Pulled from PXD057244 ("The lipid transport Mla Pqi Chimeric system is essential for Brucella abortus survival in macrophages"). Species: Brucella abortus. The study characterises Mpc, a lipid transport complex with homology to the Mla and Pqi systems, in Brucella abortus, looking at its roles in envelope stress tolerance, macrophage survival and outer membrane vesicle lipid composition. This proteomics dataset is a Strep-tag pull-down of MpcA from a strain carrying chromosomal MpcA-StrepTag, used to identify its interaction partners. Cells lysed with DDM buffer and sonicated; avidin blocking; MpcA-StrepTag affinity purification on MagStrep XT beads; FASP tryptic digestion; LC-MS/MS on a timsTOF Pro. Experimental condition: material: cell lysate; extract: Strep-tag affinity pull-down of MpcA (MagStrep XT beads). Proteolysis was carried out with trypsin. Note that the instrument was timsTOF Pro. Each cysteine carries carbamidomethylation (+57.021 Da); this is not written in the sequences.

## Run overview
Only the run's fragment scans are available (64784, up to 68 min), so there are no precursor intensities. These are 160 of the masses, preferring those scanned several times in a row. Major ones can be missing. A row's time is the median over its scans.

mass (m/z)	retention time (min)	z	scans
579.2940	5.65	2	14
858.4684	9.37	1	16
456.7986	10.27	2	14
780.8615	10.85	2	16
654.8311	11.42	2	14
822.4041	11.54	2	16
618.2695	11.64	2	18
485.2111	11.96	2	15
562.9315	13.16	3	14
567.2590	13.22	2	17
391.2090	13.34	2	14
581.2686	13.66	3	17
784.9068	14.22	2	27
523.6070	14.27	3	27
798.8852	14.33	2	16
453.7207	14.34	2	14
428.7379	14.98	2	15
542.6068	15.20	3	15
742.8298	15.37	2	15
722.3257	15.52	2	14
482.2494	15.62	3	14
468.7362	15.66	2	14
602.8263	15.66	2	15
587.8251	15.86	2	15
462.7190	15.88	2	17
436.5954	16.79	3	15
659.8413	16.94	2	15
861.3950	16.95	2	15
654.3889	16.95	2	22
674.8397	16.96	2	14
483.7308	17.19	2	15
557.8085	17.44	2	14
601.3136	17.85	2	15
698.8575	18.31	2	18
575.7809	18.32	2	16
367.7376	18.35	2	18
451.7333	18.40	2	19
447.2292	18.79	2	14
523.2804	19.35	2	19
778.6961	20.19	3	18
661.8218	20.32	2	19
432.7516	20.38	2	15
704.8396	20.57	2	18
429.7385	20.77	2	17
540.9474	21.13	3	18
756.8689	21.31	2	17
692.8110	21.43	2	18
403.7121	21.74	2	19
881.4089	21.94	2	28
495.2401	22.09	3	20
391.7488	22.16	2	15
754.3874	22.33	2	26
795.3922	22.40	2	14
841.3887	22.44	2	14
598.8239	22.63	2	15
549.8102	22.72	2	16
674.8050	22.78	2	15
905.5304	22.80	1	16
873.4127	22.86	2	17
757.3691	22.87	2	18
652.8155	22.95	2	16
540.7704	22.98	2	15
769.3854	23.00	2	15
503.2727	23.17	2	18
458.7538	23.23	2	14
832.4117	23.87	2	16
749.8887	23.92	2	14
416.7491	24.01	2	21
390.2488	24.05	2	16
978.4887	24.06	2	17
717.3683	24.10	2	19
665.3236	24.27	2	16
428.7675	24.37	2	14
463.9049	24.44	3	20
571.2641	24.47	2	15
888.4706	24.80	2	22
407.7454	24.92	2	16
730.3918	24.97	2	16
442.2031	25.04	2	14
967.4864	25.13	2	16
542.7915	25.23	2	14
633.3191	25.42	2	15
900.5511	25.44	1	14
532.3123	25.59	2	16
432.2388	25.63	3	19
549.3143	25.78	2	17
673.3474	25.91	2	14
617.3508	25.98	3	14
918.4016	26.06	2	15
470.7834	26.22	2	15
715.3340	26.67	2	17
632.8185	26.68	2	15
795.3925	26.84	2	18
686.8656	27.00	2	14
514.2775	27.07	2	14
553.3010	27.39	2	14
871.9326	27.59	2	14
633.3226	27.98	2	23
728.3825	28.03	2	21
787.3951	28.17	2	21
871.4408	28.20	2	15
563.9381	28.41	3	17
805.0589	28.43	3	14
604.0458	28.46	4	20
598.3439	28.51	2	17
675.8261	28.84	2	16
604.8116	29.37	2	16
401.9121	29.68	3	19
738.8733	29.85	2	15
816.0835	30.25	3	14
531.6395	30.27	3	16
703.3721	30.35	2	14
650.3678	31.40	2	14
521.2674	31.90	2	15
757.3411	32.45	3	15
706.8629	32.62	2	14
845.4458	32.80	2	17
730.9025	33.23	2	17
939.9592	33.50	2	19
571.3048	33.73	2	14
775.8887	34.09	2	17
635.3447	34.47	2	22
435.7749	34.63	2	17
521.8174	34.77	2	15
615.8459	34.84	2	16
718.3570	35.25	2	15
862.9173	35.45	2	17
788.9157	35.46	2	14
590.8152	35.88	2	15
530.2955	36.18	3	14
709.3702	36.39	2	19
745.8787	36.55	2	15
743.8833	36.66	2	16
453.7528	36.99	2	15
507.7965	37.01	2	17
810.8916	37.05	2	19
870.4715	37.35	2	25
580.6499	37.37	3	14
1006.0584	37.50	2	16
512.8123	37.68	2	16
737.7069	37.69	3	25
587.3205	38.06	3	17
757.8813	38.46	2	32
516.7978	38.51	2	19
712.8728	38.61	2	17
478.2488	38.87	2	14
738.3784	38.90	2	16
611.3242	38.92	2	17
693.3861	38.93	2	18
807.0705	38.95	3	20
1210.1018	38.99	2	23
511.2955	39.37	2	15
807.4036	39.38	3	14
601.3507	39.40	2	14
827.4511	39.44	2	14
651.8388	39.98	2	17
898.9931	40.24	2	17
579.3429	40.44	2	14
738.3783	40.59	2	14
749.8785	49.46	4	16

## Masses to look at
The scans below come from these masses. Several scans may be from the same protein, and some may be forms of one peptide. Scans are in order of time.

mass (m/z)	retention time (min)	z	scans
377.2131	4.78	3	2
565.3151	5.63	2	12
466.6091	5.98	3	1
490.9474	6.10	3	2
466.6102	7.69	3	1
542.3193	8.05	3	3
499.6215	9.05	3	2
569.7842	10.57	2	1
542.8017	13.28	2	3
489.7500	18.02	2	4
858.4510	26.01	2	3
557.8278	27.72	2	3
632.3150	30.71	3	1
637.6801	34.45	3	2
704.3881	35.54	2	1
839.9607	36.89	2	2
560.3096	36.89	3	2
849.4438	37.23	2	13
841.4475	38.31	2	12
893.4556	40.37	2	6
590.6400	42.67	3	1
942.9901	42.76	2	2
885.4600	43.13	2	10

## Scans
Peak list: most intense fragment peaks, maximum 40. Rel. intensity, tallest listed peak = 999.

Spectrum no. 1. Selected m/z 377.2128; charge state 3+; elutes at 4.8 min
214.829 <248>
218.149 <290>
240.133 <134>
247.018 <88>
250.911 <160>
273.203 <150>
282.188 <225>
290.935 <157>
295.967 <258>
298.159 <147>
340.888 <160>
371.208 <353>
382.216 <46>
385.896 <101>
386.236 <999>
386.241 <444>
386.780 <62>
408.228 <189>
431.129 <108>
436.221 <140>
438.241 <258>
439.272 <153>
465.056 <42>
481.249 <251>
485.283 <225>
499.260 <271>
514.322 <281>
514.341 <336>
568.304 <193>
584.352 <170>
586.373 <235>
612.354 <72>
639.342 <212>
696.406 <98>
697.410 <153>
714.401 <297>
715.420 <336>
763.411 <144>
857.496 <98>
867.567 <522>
Candidate sequences:
1. TTAAAEAKPAAK: fairly confident
Matched peaks: 218.15 [y2], 240.13 [internal-PAA], 371.21 [p-H2O³⁺], 386.24 [y4], 514.34 [y5], 696.41 [y7-H2O], 714.40 [y7]

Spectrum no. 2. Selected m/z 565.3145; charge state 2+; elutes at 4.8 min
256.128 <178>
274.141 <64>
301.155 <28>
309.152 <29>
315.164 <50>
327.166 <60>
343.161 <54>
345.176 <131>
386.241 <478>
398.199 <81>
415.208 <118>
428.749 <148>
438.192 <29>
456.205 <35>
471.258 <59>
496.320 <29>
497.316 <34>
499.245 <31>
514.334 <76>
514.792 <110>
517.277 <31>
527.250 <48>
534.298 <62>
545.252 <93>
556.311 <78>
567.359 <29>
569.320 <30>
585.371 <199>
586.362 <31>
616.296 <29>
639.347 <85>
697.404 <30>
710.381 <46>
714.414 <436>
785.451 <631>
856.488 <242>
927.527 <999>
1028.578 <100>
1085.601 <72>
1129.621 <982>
Same neutral mass as scan 1, at another charge and at about the same time. Shared peaks include scan 1's y4, y5 and y7.
Candidate sequences:
1. TTAAAEAKPAAK: confident
Matched peaks: 256.13 [b3-H2O], 274.14 [b3], 315.16 [internal-TAAA], 327.17 [b4-H2O], 343.16 [internal-AAAE], 345.18 [b4], 386.24 [y4], 398.20 [b5-H2O], 428.75 [y9²⁺], 497.32 [y5-NH3], 514.33 [y5], 514.79 [y11²⁺], 527.25 [b6-H2O], 545.25 [b6], 556.31 [p-H2O²⁺], 585.37 [y6], 616.30 [b7], 714.41 [y7], 785.45 [y8], 856.49 [y9], 927.53 [y10], 1028.58 [y11], 1129.62 [p]

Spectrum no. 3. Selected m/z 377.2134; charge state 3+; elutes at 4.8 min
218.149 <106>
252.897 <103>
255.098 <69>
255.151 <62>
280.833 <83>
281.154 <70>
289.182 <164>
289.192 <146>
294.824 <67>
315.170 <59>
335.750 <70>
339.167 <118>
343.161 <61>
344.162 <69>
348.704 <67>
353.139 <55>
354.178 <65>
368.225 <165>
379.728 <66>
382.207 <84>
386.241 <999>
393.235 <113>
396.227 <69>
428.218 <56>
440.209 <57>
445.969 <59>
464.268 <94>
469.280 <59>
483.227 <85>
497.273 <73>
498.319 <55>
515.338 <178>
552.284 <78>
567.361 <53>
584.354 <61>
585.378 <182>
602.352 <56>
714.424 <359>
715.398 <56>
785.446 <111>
Same neutral mass as scan 2, in a different charge state and at about the same time. The peaks in common include that scan's y4, y6, y7 and y8.
Candidate sequences:
1. TTAAAEAKPAAK: confident
Matched peaks: 218.15 [y2], 289.19 [y3], 315.17 [internal-TAAA], 343.16 [internal-AAAE], 348.70 [y7-H2O²⁺], 386.24 [y4], 393.24 [y8²⁺], 464.27 [y10²⁺], 585.38 [y6], 714.42 [y7], 785.45 [y8]

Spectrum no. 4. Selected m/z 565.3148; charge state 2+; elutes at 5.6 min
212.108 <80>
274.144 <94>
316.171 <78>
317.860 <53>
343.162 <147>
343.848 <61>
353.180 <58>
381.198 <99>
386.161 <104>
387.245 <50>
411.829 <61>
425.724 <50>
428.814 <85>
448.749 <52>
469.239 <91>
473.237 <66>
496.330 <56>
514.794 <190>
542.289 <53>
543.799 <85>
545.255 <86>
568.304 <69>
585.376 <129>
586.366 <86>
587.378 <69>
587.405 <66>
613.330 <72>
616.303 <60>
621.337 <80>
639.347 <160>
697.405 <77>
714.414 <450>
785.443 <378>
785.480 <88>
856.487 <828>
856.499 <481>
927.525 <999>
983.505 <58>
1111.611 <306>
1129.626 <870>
The same precursor as scan 2. The peaks in common include that scan's b6, b7, y6, y7, y8, y9, y10 and y11²⁺.
Candidate sequences:
1. TTAAAEAKPAAK: confident
Matched peaks: 274.14 [b3], 343.16 [internal-AAAE], 514.79 [y11²⁺], 545.26 [b6], 585.38 [y6], 616.30 [b7], 714.41 [y7], 785.44 [y8], 856.49 [y9], 927.53 [y10], 983.51 [b11], 1129.63 [p]

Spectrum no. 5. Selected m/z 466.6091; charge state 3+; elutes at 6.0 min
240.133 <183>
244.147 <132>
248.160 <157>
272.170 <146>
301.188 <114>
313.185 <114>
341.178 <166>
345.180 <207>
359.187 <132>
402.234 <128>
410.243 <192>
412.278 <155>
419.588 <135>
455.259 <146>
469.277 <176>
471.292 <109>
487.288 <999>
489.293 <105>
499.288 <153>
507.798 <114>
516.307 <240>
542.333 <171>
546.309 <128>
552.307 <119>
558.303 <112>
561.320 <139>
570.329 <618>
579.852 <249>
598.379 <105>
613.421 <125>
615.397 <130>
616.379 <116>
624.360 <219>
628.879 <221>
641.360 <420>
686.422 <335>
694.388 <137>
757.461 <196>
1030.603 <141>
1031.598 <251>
Candidate sequences:
1. AAPKTTAAAKPAATK: confident
Matched peaks: 240.13 [b3], 244.15 [y5²⁺], 248.16 [y2], 301.19 [y3-H2O], 345.18 [internal-TTAA], 402.23 [internal-KTTA], 469.28 [b5], 487.29 [y5], 499.29 [internal-PKTTA], 542.33 [a6], 552.31 [b6-H2O], 570.33 [b6], 579.85 [y12²⁺], 641.36 [b7], 686.42 [y7], 694.39 [b8-H2O], 757.46 [y8], 1030.60 [y11]

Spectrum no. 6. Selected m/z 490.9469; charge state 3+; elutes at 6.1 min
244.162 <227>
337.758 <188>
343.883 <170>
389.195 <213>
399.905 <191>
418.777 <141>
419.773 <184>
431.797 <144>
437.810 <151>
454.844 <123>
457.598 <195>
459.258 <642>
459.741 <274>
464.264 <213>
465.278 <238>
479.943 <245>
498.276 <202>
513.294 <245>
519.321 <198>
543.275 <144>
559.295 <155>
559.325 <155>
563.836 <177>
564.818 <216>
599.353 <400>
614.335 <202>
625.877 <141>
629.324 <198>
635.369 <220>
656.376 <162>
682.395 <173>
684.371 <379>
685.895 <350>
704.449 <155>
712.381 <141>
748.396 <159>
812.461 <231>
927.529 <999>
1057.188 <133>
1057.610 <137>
Candidate sequences:
1. TTAAAKPAATKSGAPK: fairly confident
Matched peaks: 244.16 [y2], 399.91 [y13³⁺], 459.26 [y5], 464.26 [y10²⁺], 498.28 [b11-NH3²⁺], 563.84 [y12²⁺], 599.35 [y13²⁺], 614.34 [b14²⁺], 625.88 [y14-H2O²⁺], 812.46 [y9-H2O], 927.53 [y10]

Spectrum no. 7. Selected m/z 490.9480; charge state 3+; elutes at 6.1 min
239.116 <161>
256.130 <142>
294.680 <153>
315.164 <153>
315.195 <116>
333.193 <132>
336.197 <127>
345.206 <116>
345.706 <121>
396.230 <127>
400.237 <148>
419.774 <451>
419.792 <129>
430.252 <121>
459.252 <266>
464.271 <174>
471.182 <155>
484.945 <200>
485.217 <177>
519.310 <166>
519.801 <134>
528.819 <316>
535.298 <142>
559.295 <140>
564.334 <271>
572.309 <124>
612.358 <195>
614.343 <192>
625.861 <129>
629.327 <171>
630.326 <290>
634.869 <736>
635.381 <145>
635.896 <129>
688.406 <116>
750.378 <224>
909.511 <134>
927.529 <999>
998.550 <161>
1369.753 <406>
The same precursor as scan 6 and at about the same time. Recurring here: that scan's b14²⁺, y5, y10 and y10²⁺.
Candidate sequences:
1. TTAAAKPAATKSGAPK: fairly confident
Matched peaks: 256.13 [b3-H2O], 459.25 [y5], 464.27 [y10²⁺], 484.95 [p-H2O³⁺], 519.31 [y11-H2O²⁺], 519.80 [y11-NH3²⁺], 614.34 [b14²⁺], 625.86 [y14-H2O²⁺], 634.87 [y14²⁺], 688.41 [y7], 909.51 [y10-H2O], 927.53 [y10], 1369.75 [y15]

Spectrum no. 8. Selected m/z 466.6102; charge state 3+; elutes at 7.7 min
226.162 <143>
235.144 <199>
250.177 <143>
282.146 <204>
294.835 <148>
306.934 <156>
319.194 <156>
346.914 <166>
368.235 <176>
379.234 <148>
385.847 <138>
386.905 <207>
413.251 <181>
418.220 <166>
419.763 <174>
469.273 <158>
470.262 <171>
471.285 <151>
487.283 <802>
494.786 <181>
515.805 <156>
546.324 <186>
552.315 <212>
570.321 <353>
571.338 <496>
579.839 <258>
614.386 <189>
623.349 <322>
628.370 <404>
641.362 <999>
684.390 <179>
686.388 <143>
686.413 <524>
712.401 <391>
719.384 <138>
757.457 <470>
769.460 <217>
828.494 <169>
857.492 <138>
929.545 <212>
The same precursor as scan 5, but 2 min later. Shared peaks include scan 5's b5, b6, b7, y5, y7, y8 and y12²⁺.
Candidate sequences:
1. AAPKTTAAAKPAATK: confident
Matched peaks: 235.14 [b5²⁺], 319.19 [y3], 368.24 [b4], 379.23 [y8²⁺], 469.27 [b5], 470.26 [y5-NH3], 487.28 [y5], 515.81 [y11²⁺], 552.32 [b6-H2O], 570.32 [b6], 571.34 [y12-NH3²⁺], 579.84 [y12²⁺], 623.35 [b7-H2O], 628.37 [y13²⁺], 641.36 [b7], 686.41 [y7], 712.40 [b8], 757.46 [y8], 828.49 [y9], 929.55 [y10]

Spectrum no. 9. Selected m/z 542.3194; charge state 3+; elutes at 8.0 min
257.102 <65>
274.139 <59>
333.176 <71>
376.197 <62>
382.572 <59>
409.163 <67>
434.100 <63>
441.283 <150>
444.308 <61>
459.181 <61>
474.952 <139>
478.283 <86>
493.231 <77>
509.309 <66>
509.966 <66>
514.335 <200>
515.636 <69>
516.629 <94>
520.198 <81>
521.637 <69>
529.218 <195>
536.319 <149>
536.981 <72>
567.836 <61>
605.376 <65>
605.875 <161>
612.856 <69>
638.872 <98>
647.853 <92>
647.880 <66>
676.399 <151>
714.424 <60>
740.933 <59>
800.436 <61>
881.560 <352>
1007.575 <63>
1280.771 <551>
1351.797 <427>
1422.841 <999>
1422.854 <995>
Against scan 4, this peptide measures about 495.32 Da heavier. The peaks in common include scan 4's b3. Shifted by that mass: scan 4's y8 to 1280.77 (y13 here), y9 to 1351.80 (y14 here), y10 to 1422.84 (y15 here).
Candidate sequences:
1. TTAAAEAKPAAKAPAKK: fairly confident
Matched peaks: 274.14 [b3], 441.28 [y9²⁺], 474.95 [y15³⁺], 514.34 [y5], 536.32 [p-H2O³⁺], 605.38 [y12²⁺], 676.40 [y14²⁺], 881.56 [y9], 1280.77 [y13], 1351.80 [y14], 1422.84 [y15]

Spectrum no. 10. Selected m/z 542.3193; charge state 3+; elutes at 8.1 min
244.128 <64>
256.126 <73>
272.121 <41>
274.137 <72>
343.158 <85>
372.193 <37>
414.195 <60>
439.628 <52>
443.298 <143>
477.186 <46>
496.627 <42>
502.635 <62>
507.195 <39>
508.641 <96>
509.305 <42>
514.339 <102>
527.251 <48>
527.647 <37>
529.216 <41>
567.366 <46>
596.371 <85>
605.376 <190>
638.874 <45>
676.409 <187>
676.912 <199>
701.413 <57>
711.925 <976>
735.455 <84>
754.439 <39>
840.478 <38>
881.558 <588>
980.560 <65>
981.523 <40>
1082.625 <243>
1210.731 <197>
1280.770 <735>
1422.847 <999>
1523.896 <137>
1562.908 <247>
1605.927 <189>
The same precursor as scan 9 and at about the same time. Shared peaks include that scan's b3, y5, y9, y12²⁺, y13, y14²⁺ and y15.
Candidate sequences:
1. TTAAAEAKPAAKAPAKK: confident
Matched peaks: 244.13 [internal-TAA], 274.14 [b3], 443.30 [y4], 514.34 [y5], 527.25 [b6-H2O], 596.37 [y12-H2O²⁺], 605.38 [y12²⁺], 676.41 [y14²⁺], 676.91 [y14²⁺ 13C], 711.93 [y15²⁺], 881.56 [y9], 1280.77 [y13], 1422.85 [y15], 1523.90 [y16]

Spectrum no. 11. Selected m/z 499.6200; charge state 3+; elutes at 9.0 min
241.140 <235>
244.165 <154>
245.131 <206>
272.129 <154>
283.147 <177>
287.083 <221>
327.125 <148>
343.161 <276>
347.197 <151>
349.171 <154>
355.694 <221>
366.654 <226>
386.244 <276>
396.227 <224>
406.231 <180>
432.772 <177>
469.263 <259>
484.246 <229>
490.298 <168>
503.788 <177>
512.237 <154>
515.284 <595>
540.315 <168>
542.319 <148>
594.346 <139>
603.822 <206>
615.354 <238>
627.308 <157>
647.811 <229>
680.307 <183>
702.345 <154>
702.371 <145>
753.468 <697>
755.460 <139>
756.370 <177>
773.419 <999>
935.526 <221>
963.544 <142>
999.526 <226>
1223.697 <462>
Relative to scan 9, this peptide measures about 128.10 Da lighter. Moved by the same mass: scan 9's y5 to 386.24 (y4 here), y9 to 753.47 (y8 here), y14 to 1223.70 (y13 here).
Candidate sequences:
1. TTAAAEAKPAAKAPAK: tentative
Matched peaks: 386.24 [y4], 432.77 [y9-NH3²⁺], 753.47 [y8], 1223.70 [y13]

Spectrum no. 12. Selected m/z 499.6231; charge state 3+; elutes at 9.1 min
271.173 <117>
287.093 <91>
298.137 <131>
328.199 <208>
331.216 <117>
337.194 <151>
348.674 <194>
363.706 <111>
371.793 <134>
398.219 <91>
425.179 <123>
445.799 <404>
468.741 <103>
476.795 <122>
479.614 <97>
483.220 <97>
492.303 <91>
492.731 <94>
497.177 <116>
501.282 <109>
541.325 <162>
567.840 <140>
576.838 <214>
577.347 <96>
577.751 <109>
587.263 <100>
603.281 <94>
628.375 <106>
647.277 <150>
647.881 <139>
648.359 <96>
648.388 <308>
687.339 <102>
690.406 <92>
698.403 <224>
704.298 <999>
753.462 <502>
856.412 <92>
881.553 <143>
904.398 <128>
Against scan 10, the neutral mass is about 128.09 Da lighter. Moved by the same mass, divided by the ion's charge: that scan's y9 to 753.46 (y8 here), y12²⁺ to 541.33 (y11²⁺ here), y15²⁺ to 647.88 (y14²⁺ here).
Candidate sequences:
1. TTAAAEAKPAAKAPAK: fairly confident
Matched peaks: 476.80 [y10²⁺], 541.33 [y11²⁺], 567.84 [y12-H2O²⁺], 576.84 [y12²⁺], 647.88 [y14²⁺], 698.40 [y15²⁺], 753.46 [y8], 881.55 [y9]

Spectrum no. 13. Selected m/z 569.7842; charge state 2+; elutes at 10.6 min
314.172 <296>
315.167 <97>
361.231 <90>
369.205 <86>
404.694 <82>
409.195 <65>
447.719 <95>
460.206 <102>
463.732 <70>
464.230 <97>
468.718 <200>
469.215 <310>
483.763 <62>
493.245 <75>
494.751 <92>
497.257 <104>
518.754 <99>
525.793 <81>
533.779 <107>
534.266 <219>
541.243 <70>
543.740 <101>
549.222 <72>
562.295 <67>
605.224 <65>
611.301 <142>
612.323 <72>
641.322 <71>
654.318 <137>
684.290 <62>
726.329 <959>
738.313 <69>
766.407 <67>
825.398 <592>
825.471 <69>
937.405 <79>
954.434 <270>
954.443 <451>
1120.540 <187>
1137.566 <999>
Candidate sequences:
1. ALEVDNQGHR: confident
Matched peaks: 314.17 [b3], 369.21 [y3], 404.69 [y7-NH3²⁺], 468.72 [y8-H2O²⁺], 469.22 [y8-NH3²⁺], 497.26 [y4], 534.27 [y9²⁺], 611.30 [y5], 726.33 [y6], 825.40 [y7], 937.41 [y8-NH3], 954.44 [y8]

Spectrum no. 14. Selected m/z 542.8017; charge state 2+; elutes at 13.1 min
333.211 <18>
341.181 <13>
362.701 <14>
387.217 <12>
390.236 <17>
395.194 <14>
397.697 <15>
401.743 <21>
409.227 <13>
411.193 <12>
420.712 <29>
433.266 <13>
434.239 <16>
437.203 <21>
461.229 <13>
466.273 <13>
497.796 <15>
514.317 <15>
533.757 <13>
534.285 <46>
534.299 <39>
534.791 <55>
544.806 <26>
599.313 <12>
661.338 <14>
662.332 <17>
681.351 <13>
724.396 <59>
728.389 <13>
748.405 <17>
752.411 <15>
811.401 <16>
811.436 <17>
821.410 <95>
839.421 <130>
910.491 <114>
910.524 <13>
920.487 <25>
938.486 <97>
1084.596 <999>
Candidate sequences:
1. GPLRPCASVK: confident
Matched peaks: 333.21 [y3], 341.18 [b6²⁺], 387.22 [y4-NH3], 409.23 [y7²⁺], 461.23 [b9-NH3²⁺], 534.29 [p-NH3²⁺], 534.79 [p-NH3²⁺ 13C], 661.34 [y6], 681.35 [b6], 821.41 [b8-H2O], 839.42 [b8], 910.49 [a9], 920.49 [b9-H2O], 938.49 [b9], 1084.60 [p]

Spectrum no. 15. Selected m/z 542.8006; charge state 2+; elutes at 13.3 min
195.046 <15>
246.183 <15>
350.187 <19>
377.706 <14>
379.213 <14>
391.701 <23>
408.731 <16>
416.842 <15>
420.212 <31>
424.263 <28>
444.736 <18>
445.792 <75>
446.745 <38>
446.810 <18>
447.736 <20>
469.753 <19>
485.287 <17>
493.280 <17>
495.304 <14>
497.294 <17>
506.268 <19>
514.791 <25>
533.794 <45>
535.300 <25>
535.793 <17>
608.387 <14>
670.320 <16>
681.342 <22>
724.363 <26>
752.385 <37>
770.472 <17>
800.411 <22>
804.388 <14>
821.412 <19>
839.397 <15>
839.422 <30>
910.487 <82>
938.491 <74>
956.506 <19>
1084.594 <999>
Same precursor as scan 14 and at about the same time. The peaks in common include scan 14's b6, b8 and b9.
Candidate sequences:
1. GPLRPCASVK: confident
Matched peaks: 246.18 [y2], 420.21 [b8²⁺], 424.26 [b4], 469.75 [b9²⁺], 533.79 [p-H2O²⁺], 681.34 [b6], 752.39 [b7], 800.41 [y7-NH3], 821.41 [b8-H2O], 839.42 [b8], 910.49 [a9], 938.49 [b9], 1084.59 [p]

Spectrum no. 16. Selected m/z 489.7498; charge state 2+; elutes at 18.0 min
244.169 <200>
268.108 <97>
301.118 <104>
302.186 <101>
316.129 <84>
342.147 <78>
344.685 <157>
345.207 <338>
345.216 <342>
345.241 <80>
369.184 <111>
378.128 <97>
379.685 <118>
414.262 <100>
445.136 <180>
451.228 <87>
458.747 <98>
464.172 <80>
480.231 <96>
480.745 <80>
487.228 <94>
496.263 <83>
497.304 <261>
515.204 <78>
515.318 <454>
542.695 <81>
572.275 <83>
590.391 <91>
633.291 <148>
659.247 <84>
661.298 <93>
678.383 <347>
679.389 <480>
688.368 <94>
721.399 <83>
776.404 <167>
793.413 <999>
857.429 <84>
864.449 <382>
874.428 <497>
Candidate sequences:
1. NADYGLTPK: confident
Matched peaks: 244.17 [y2], 301.12 [b3], 345.22 [y3], 464.17 [b4], 480.75 [p-H2O²⁺], 497.30 [y5-H2O], 515.32 [y5], 678.38 [y6], 793.41 [y7], 864.45 [y8]

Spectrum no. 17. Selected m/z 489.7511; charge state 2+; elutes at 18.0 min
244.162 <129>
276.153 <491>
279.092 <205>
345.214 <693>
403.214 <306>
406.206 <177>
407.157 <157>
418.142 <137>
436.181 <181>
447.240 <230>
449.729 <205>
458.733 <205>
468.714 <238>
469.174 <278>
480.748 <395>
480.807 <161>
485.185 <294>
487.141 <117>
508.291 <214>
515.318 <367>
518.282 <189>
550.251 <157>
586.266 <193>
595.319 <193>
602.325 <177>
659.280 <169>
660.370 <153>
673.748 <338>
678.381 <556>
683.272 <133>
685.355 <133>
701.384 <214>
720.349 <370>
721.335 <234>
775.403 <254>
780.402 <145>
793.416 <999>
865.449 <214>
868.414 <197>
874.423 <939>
The same precursor as scan 16 and at about the same time. Recurring here: that scan's y2, y3, y5, y6 and y7.
Candidate sequences:
1. NADYGLTPK: confident
Matched peaks: 244.16 [y2], 345.21 [y3], 407.16 [internal-ADYG], 480.75 [p-H2O²⁺], 515.32 [y5], 660.37 [y6-H2O], 678.38 [y6], 775.40 [y7-H2O], 793.42 [y7]

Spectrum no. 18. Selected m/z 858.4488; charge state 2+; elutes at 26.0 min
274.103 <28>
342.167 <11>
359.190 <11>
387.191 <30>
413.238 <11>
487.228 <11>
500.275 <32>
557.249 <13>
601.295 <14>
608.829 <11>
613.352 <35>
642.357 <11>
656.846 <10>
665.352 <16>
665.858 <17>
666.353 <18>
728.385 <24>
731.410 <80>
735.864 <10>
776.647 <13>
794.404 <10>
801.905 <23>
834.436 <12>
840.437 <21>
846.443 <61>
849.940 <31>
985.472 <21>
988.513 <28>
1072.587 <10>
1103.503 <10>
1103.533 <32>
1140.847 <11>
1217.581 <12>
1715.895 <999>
Candidate sequences: no peptide assigned

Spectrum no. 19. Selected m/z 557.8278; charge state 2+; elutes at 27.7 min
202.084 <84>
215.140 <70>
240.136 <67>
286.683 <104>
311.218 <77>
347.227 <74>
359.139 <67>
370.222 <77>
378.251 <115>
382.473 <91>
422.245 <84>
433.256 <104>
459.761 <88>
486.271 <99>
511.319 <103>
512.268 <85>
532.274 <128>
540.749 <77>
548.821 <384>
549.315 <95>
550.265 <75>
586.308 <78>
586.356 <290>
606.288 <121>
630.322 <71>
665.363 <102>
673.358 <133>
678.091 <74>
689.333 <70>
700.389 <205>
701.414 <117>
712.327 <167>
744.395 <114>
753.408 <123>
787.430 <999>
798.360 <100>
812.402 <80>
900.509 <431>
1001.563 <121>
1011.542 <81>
Candidate sequences:
1. LTISNGPLTAK: confident
Matched peaks: 202.08 [internal-SN], 215.14 [b2], 511.32 [y5-H2O], 512.27 [b5-NH3], 548.82 [p-H2O²⁺], 549.32 [p-NH3²⁺], 586.31 [b6], 586.36 [y6], 665.36 [b7-H2O], 700.39 [y7], 787.43 [y8], 900.51 [y9], 1001.56 [y10]

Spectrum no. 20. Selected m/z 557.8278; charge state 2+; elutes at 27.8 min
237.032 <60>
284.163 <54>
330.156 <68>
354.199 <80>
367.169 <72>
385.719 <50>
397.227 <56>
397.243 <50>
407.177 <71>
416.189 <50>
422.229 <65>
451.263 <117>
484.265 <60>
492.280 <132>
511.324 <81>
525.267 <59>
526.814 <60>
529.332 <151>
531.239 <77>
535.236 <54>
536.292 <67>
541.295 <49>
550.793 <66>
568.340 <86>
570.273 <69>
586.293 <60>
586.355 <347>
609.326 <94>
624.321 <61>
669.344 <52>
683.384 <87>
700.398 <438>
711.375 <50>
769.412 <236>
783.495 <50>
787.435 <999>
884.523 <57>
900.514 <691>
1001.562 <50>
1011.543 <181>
Same precursor as scan 19 and at about the same time. The peaks in common include scan 19's y6, y7, y8, y9 and y10.
Candidate sequences:
1. LTISNGPLTAK: confident
Matched peaks: 397.24 [b4-H2O], 492.28 [y10-H2O²⁺], 511.32 [y5-H2O], 529.33 [y5], 568.34 [y6-H2O], 586.36 [y6], 700.40 [y7], 769.41 [y8-H2O], 787.44 [y8], 900.51 [y9], 1001.56 [y10]

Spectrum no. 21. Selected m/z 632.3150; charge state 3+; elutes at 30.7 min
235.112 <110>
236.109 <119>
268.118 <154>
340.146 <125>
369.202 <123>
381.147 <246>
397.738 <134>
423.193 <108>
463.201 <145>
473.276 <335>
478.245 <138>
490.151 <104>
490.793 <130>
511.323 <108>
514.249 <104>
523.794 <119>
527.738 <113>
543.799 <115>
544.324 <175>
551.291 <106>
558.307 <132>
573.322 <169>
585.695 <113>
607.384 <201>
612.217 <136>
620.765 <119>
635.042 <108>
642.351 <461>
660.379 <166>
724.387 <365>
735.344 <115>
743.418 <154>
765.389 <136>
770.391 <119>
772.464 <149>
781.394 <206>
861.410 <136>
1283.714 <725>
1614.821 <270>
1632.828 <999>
Candidate sequences:
1. DFADYPAHSPHLGAIAGR: fairly confident
Matched peaks: 235.11 [a2], 397.74 [y8²⁺], 544.32 [y6], 558.31 [y11²⁺], 642.35 [y13²⁺], 781.39 [y15²⁺], 1283.71 [y13], 1614.82 [y16-H2O], 1632.83 [y16]

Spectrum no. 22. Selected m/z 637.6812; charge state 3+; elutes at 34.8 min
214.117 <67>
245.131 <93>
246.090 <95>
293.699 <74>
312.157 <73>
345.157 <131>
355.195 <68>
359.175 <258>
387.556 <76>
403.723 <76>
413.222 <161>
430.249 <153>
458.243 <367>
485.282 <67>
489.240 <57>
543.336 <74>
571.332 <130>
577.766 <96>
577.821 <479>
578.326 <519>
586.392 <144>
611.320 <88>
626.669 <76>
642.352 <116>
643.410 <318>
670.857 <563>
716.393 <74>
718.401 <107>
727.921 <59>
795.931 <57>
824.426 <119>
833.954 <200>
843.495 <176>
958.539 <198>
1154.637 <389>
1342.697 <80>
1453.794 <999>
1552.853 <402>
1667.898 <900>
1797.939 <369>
Candidate sequences:
1. IMNVIGEPVDEAGPIKTK: confident
Matched peaks: 214.12 [internal-NV], 245.13 [b2], 246.09 [internal-MN], 293.70 [y5²⁺], 312.16 [internal-PVD], 345.16 [internal-MNV], 359.18 [b3], 430.25 [a4], 458.24 [b4], 543.34 [a5], 571.33 [b5], 577.82 [y11²⁺], 578.33 [y11²⁺ 13C], 586.39 [y5], 611.32 [b6-NH3], 642.35 [y12²⁺], 643.41 [y6], 670.86 [y13²⁺], 718.40 [y14-H2O²⁺], 833.95 [y16²⁺], 843.50 [y8], 1154.64 [y11], 1453.79 [y14], 1552.85 [y15], 1797.94 [y17]

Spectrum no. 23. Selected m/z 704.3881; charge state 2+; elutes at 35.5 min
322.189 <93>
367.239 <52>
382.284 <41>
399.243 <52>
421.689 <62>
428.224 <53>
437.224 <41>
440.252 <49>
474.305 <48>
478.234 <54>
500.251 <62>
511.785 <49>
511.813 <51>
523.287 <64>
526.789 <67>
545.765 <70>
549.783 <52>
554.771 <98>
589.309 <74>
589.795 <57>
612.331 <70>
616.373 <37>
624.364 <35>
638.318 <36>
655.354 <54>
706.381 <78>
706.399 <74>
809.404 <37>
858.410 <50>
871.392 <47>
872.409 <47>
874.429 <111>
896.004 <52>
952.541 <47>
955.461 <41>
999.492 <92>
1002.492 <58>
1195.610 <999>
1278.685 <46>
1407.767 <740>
Candidate sequences:
1. VLPVKDTAFDFR: fairly confident
Matched peaks: 322.19 [y2], 440.25 [internal-PVKD], 500.25 [y8²⁺], 549.78 [y9²⁺], 589.31 [y10-H2O²⁺], 589.80 [y10-NH3²⁺], 871.39 [y7], 999.49 [y8], 1195.61 [y10], 1407.77 [p]

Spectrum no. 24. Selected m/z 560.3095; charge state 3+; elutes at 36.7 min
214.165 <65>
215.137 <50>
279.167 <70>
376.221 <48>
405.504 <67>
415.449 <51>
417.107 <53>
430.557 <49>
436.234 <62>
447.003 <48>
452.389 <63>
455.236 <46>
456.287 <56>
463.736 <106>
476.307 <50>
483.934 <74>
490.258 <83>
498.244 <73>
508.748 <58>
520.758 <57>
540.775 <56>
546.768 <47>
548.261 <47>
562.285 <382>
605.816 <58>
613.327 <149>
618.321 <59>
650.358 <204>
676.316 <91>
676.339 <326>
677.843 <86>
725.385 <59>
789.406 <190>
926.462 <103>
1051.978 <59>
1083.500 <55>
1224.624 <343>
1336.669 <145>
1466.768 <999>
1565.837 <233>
Candidate sequences:
1. LVLEVAQHLGEDTVR: confident
Matched peaks: 463.74 [y8²⁺], 490.26 [y4], 676.32 [y6], 789.41 [y7], 926.46 [y8], 1224.62 [y11], 1466.77 [y13], 1565.84 [y14]

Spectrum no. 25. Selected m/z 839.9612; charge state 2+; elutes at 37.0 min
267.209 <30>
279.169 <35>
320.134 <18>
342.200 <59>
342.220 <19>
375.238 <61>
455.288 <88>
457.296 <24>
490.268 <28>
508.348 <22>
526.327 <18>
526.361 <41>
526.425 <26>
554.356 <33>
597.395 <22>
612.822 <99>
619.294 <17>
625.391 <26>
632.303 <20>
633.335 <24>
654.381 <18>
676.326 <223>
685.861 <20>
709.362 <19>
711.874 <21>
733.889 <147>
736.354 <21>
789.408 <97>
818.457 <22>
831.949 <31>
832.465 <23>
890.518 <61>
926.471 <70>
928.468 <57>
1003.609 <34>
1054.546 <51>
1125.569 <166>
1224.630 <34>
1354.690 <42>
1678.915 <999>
Same neutral mass as scan 24, in a different charge state and at about the same time. The peaks in common include scan 24's y4, y6, y7, y8 and y11.
Candidate sequences:
1. LVLEVAQHLGEDTVR: confident
Matched peaks: 375.24 [y3], 455.29 [b4], 490.27 [y4], 526.36 [a5], 554.36 [b5], 597.40 [a6], 612.82 [y11²⁺], 619.29 [y5], 625.39 [b6], 676.33 [y6], 733.89 [y13²⁺], 789.41 [y7], 890.52 [b8], 926.47 [y8], 1003.61 [b9], 1054.55 [y9], 1125.57 [y10], 1224.63 [y11], 1678.92 [p]

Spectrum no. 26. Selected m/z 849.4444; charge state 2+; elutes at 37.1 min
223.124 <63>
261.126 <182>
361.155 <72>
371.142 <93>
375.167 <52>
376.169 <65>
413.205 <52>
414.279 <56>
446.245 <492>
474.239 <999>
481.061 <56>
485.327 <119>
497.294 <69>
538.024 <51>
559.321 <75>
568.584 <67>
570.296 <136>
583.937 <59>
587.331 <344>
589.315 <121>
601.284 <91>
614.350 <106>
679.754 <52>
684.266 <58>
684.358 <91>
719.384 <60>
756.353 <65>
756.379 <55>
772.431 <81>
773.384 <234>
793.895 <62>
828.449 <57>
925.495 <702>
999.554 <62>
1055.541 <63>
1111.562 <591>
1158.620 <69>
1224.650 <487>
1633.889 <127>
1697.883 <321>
Candidate sequences:
1. IM(+15.99)NVIGEPVDEAGPIK: confident
Matched peaks: 261.13 [b2], 361.16 [internal-M(+15.99)NV], 375.17 [b3], 414.28 [y4], 446.25 [a4], 474.24 [b4], 570.30 [b5-NH3], 587.33 [b5], 614.35 [y6], 719.38 [y14²⁺], 756.35 [b7-NH3], 773.38 [b7], 828.45 [y8], 925.50 [y9], 1111.56 [y11], 1224.65 [y12], 1697.88 [p]

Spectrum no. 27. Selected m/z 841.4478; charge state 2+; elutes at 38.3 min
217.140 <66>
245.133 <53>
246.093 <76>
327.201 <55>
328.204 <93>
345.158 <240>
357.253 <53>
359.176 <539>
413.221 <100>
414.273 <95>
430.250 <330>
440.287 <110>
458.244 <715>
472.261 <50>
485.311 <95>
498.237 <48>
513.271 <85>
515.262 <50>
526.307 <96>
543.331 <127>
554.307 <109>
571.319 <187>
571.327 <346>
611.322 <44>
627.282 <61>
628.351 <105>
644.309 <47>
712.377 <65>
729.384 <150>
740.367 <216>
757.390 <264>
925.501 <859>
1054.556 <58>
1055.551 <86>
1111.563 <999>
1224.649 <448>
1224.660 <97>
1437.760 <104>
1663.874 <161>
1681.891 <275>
Against scan 26, the neutral mass is about 15.99 Da lighter. Recurring here: that scan's y4, y9, y11 and y12. Moved by the same mass: scan 26's b2 to 245.13, b3 to 359.18, b4 to 458.24, b5 to 571.33, b7 to 757.39.
Candidate sequences:
1. IMNVIGEPVDEAGPIK: confident
Matched peaks: 217.14 [a2], 245.13 [b2], 246.09 [internal-MN], 327.20 [internal-NVI], 345.16 [internal-MNV], 357.25 [y3], 359.18 [b3], 414.27 [y4], 430.25 [a4], 458.24 [b4], 485.31 [y5], 543.33 [a5], 554.31 [b5-NH3], 571.33 [b5], 611.32 [b6-NH3], 628.35 [b6], 729.38 [y7], 740.37 [b7-NH3], 757.39 [b7], 925.50 [y9], 1054.56 [y10], 1111.56 [y11], 1224.65 [y12], 1437.76 [y14], 1681.89 [p]

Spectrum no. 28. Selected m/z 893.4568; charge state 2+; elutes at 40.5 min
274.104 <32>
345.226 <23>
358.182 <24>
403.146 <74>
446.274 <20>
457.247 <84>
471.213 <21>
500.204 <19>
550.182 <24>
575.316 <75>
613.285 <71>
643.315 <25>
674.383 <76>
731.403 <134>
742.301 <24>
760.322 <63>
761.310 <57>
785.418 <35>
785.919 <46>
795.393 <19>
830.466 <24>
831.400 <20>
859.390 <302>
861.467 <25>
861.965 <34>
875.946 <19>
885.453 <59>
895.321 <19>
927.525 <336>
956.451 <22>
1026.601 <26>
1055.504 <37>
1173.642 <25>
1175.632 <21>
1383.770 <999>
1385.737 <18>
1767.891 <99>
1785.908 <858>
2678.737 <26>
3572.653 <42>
Candidate sequences:
1. DTGEPIM(+15.99)VPVGVETLGR: confident
Matched peaks: 274.10 [b3], 345.23 [y3], 358.18 [internal-PIM(+15.99)], 403.15 [b4], 446.27 [y4], 457.25 [internal-PIM(+15.99)V], 500.20 [b5], 575.32 [y5], 613.29 [b6], 674.38 [y6], 731.40 [y7], 742.30 [b7-H2O], 760.32 [b7], 785.42 [y15²⁺], 785.92 [y15²⁺ 13C], 795.39 [b8-CH4SO], 830.47 [y8], 831.40 [a8], 859.39 [b8], 927.53 [y9], 956.45 [b9], 1026.60 [y10], 1055.50 [b10], 1173.64 [y11], 1383.77 [y13], 1785.91 [p]

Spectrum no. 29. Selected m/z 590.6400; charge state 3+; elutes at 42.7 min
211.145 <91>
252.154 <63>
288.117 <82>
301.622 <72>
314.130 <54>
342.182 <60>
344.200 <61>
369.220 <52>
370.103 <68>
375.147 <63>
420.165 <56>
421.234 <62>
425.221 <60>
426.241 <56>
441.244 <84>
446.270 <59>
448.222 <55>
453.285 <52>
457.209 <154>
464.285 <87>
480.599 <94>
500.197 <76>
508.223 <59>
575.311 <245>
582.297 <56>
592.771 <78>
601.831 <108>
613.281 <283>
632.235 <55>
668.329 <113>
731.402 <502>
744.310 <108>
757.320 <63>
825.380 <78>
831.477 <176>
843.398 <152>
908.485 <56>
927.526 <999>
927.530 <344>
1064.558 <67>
Compared with scan 28, the neutral mass is about 16.00 Da lighter. Recurring here: scan 28's b5, b6, y4, y5, y7 and y9. Shifted by that mass: that scan's b7 to 744.31, b8 to 843.40.
Candidate sequences:
1. DTGEPIMVPVGVETLGR: fairly confident
Matched peaks: 211.15 [internal-PI], 288.12 [internal-TGE], 342.18 [internal-PIM], 344.20 [internal-IMV], 446.27 [y4], 500.20 [b5], 575.31 [y5], 613.28 [b6], 731.40 [y7], 744.31 [b7], 825.38 [b8-H2O], 843.40 [b8], 927.53 [y9]

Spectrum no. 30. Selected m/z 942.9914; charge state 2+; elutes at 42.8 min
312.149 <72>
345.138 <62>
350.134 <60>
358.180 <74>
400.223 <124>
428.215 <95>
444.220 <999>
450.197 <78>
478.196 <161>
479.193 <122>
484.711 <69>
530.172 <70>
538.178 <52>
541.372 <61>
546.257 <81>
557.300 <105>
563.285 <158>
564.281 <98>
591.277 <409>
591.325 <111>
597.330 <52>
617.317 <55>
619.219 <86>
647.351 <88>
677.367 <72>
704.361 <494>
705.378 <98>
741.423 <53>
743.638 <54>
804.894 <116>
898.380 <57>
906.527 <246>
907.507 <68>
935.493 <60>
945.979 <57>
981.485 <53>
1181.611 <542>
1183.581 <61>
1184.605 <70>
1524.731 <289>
Candidate sequences:
1. IAGDAYLPVDEALIPDGR: fairly confident
Matched peaks: 350.13 [internal-DAY], 428.22 [b5], 444.22 [y4], 557.30 [y5], 563.29 [a6], 591.28 [b6], 704.36 [b7], 741.42 [y7], 1181.61 [y11]

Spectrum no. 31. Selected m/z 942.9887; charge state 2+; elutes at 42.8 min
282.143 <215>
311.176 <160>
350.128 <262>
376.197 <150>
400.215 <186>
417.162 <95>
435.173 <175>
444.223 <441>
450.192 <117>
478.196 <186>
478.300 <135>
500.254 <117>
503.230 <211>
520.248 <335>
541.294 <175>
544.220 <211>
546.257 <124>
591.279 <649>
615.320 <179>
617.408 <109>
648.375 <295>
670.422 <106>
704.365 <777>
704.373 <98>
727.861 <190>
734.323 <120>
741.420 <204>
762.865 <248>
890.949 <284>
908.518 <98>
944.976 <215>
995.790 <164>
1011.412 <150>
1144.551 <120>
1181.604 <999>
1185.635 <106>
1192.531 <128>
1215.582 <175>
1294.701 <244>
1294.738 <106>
Same precursor as scan 30 and at about the same time. Shared peaks include scan 30's b6, b7, y4, y7 and y11.
Candidate sequences:
1. IAGDAYLPVDEALIPDGR: fairly confident
Matched peaks: 444.22 [y4], 591.28 [b6], 704.37 [b7], 741.42 [y7], 1144.55 [b11], 1181.60 [y11], 1215.58 [b12], 1294.70 [y12]

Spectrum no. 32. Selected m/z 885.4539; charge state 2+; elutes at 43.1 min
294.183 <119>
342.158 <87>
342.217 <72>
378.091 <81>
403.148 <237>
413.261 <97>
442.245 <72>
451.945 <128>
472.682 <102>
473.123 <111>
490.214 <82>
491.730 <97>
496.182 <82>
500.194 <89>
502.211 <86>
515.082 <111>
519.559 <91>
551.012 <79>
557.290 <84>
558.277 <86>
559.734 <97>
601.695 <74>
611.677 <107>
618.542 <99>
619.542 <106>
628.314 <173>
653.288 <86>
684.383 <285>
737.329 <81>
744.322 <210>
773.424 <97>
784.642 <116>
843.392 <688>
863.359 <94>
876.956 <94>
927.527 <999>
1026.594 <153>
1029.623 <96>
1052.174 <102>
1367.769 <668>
The same neutral mass as scan 29, in a different charge state and at about the same time. Shared peaks include that scan's b5, b7, b8 and y9.
Candidate sequences:
1. DTGEPIMVPVGVETLGR: fairly confident
Matched peaks: 403.15 [b4], 500.19 [b5], 684.38 [y13²⁺], 744.32 [b7], 843.39 [b8], 927.53 [y9], 1026.59 [y10], 1367.77 [y13]

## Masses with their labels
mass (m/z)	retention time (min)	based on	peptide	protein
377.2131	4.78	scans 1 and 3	TTAAAEAKPAAK	atpD
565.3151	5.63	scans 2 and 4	TTAAAEAKPAAK	atpD
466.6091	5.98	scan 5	AAPKTTAAAKPAATK	atpD
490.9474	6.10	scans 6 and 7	TTAAAKPAATKSGAPK	atpD
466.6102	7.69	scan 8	AAPKTTAAAKPAATK	atpD
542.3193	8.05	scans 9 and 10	TTAAAEAKPAAKAPAKK	atpD
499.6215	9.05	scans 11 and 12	TTAAAEAKPAAKAPAK	atpD
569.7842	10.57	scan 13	ALEVDNQGHR	atpD
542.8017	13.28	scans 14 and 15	GPLRPCASVK	galM
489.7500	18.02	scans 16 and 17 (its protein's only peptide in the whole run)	NADYGLTPK	ccoN (rests on one peptide)
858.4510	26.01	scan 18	unassigned	-
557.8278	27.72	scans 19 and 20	LTISNGPLTAK	galM
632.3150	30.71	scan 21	DFADYPAHSPHLGAIAGR	galM
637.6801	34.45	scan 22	IMNVIGEPVDEAGPIKTK	atpD
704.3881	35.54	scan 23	VLPVKDTAFDFR	galM
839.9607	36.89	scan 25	LVLEVAQHLGEDTVR	atpD
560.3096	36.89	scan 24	LVLEVAQHLGEDTVR	atpD
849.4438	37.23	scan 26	IM(+15.99)NVIGEPVDEAGPIK	atpD
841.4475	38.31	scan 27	IMNVIGEPVDEAGPIK	atpD
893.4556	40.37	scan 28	DTGEPIM(+15.99)VPVGVETLGR	atpD
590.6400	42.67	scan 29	DTGEPIMVPVGVETLGR	atpD
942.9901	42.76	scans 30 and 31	IAGDAYLPVDEALIPDGR	galM
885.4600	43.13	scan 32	DTGEPIMVPVGVETLGR	atpD

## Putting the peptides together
- Scans 1, 2, 3, 4, 5, 6, 7, 8, 9, 10, 12, 13, 22, 24, 25, 26, 27, 28, 29 and 32: 10 peptides of ATP synthase subunit beta (atpD, Q57B88). These scans cover residues 9-45, 78-102 and 120-154 of its 521 residues. Scan 11 may belong here too.
- Scans 14, 15, 19, 20, 21, 23, 30 and 31: 5 peptides of Aldose 1-epimerase (galM, Q57DP9). These scans cover residues 18-28, 54-71, 192-221 and 248-257 of its 340 residues.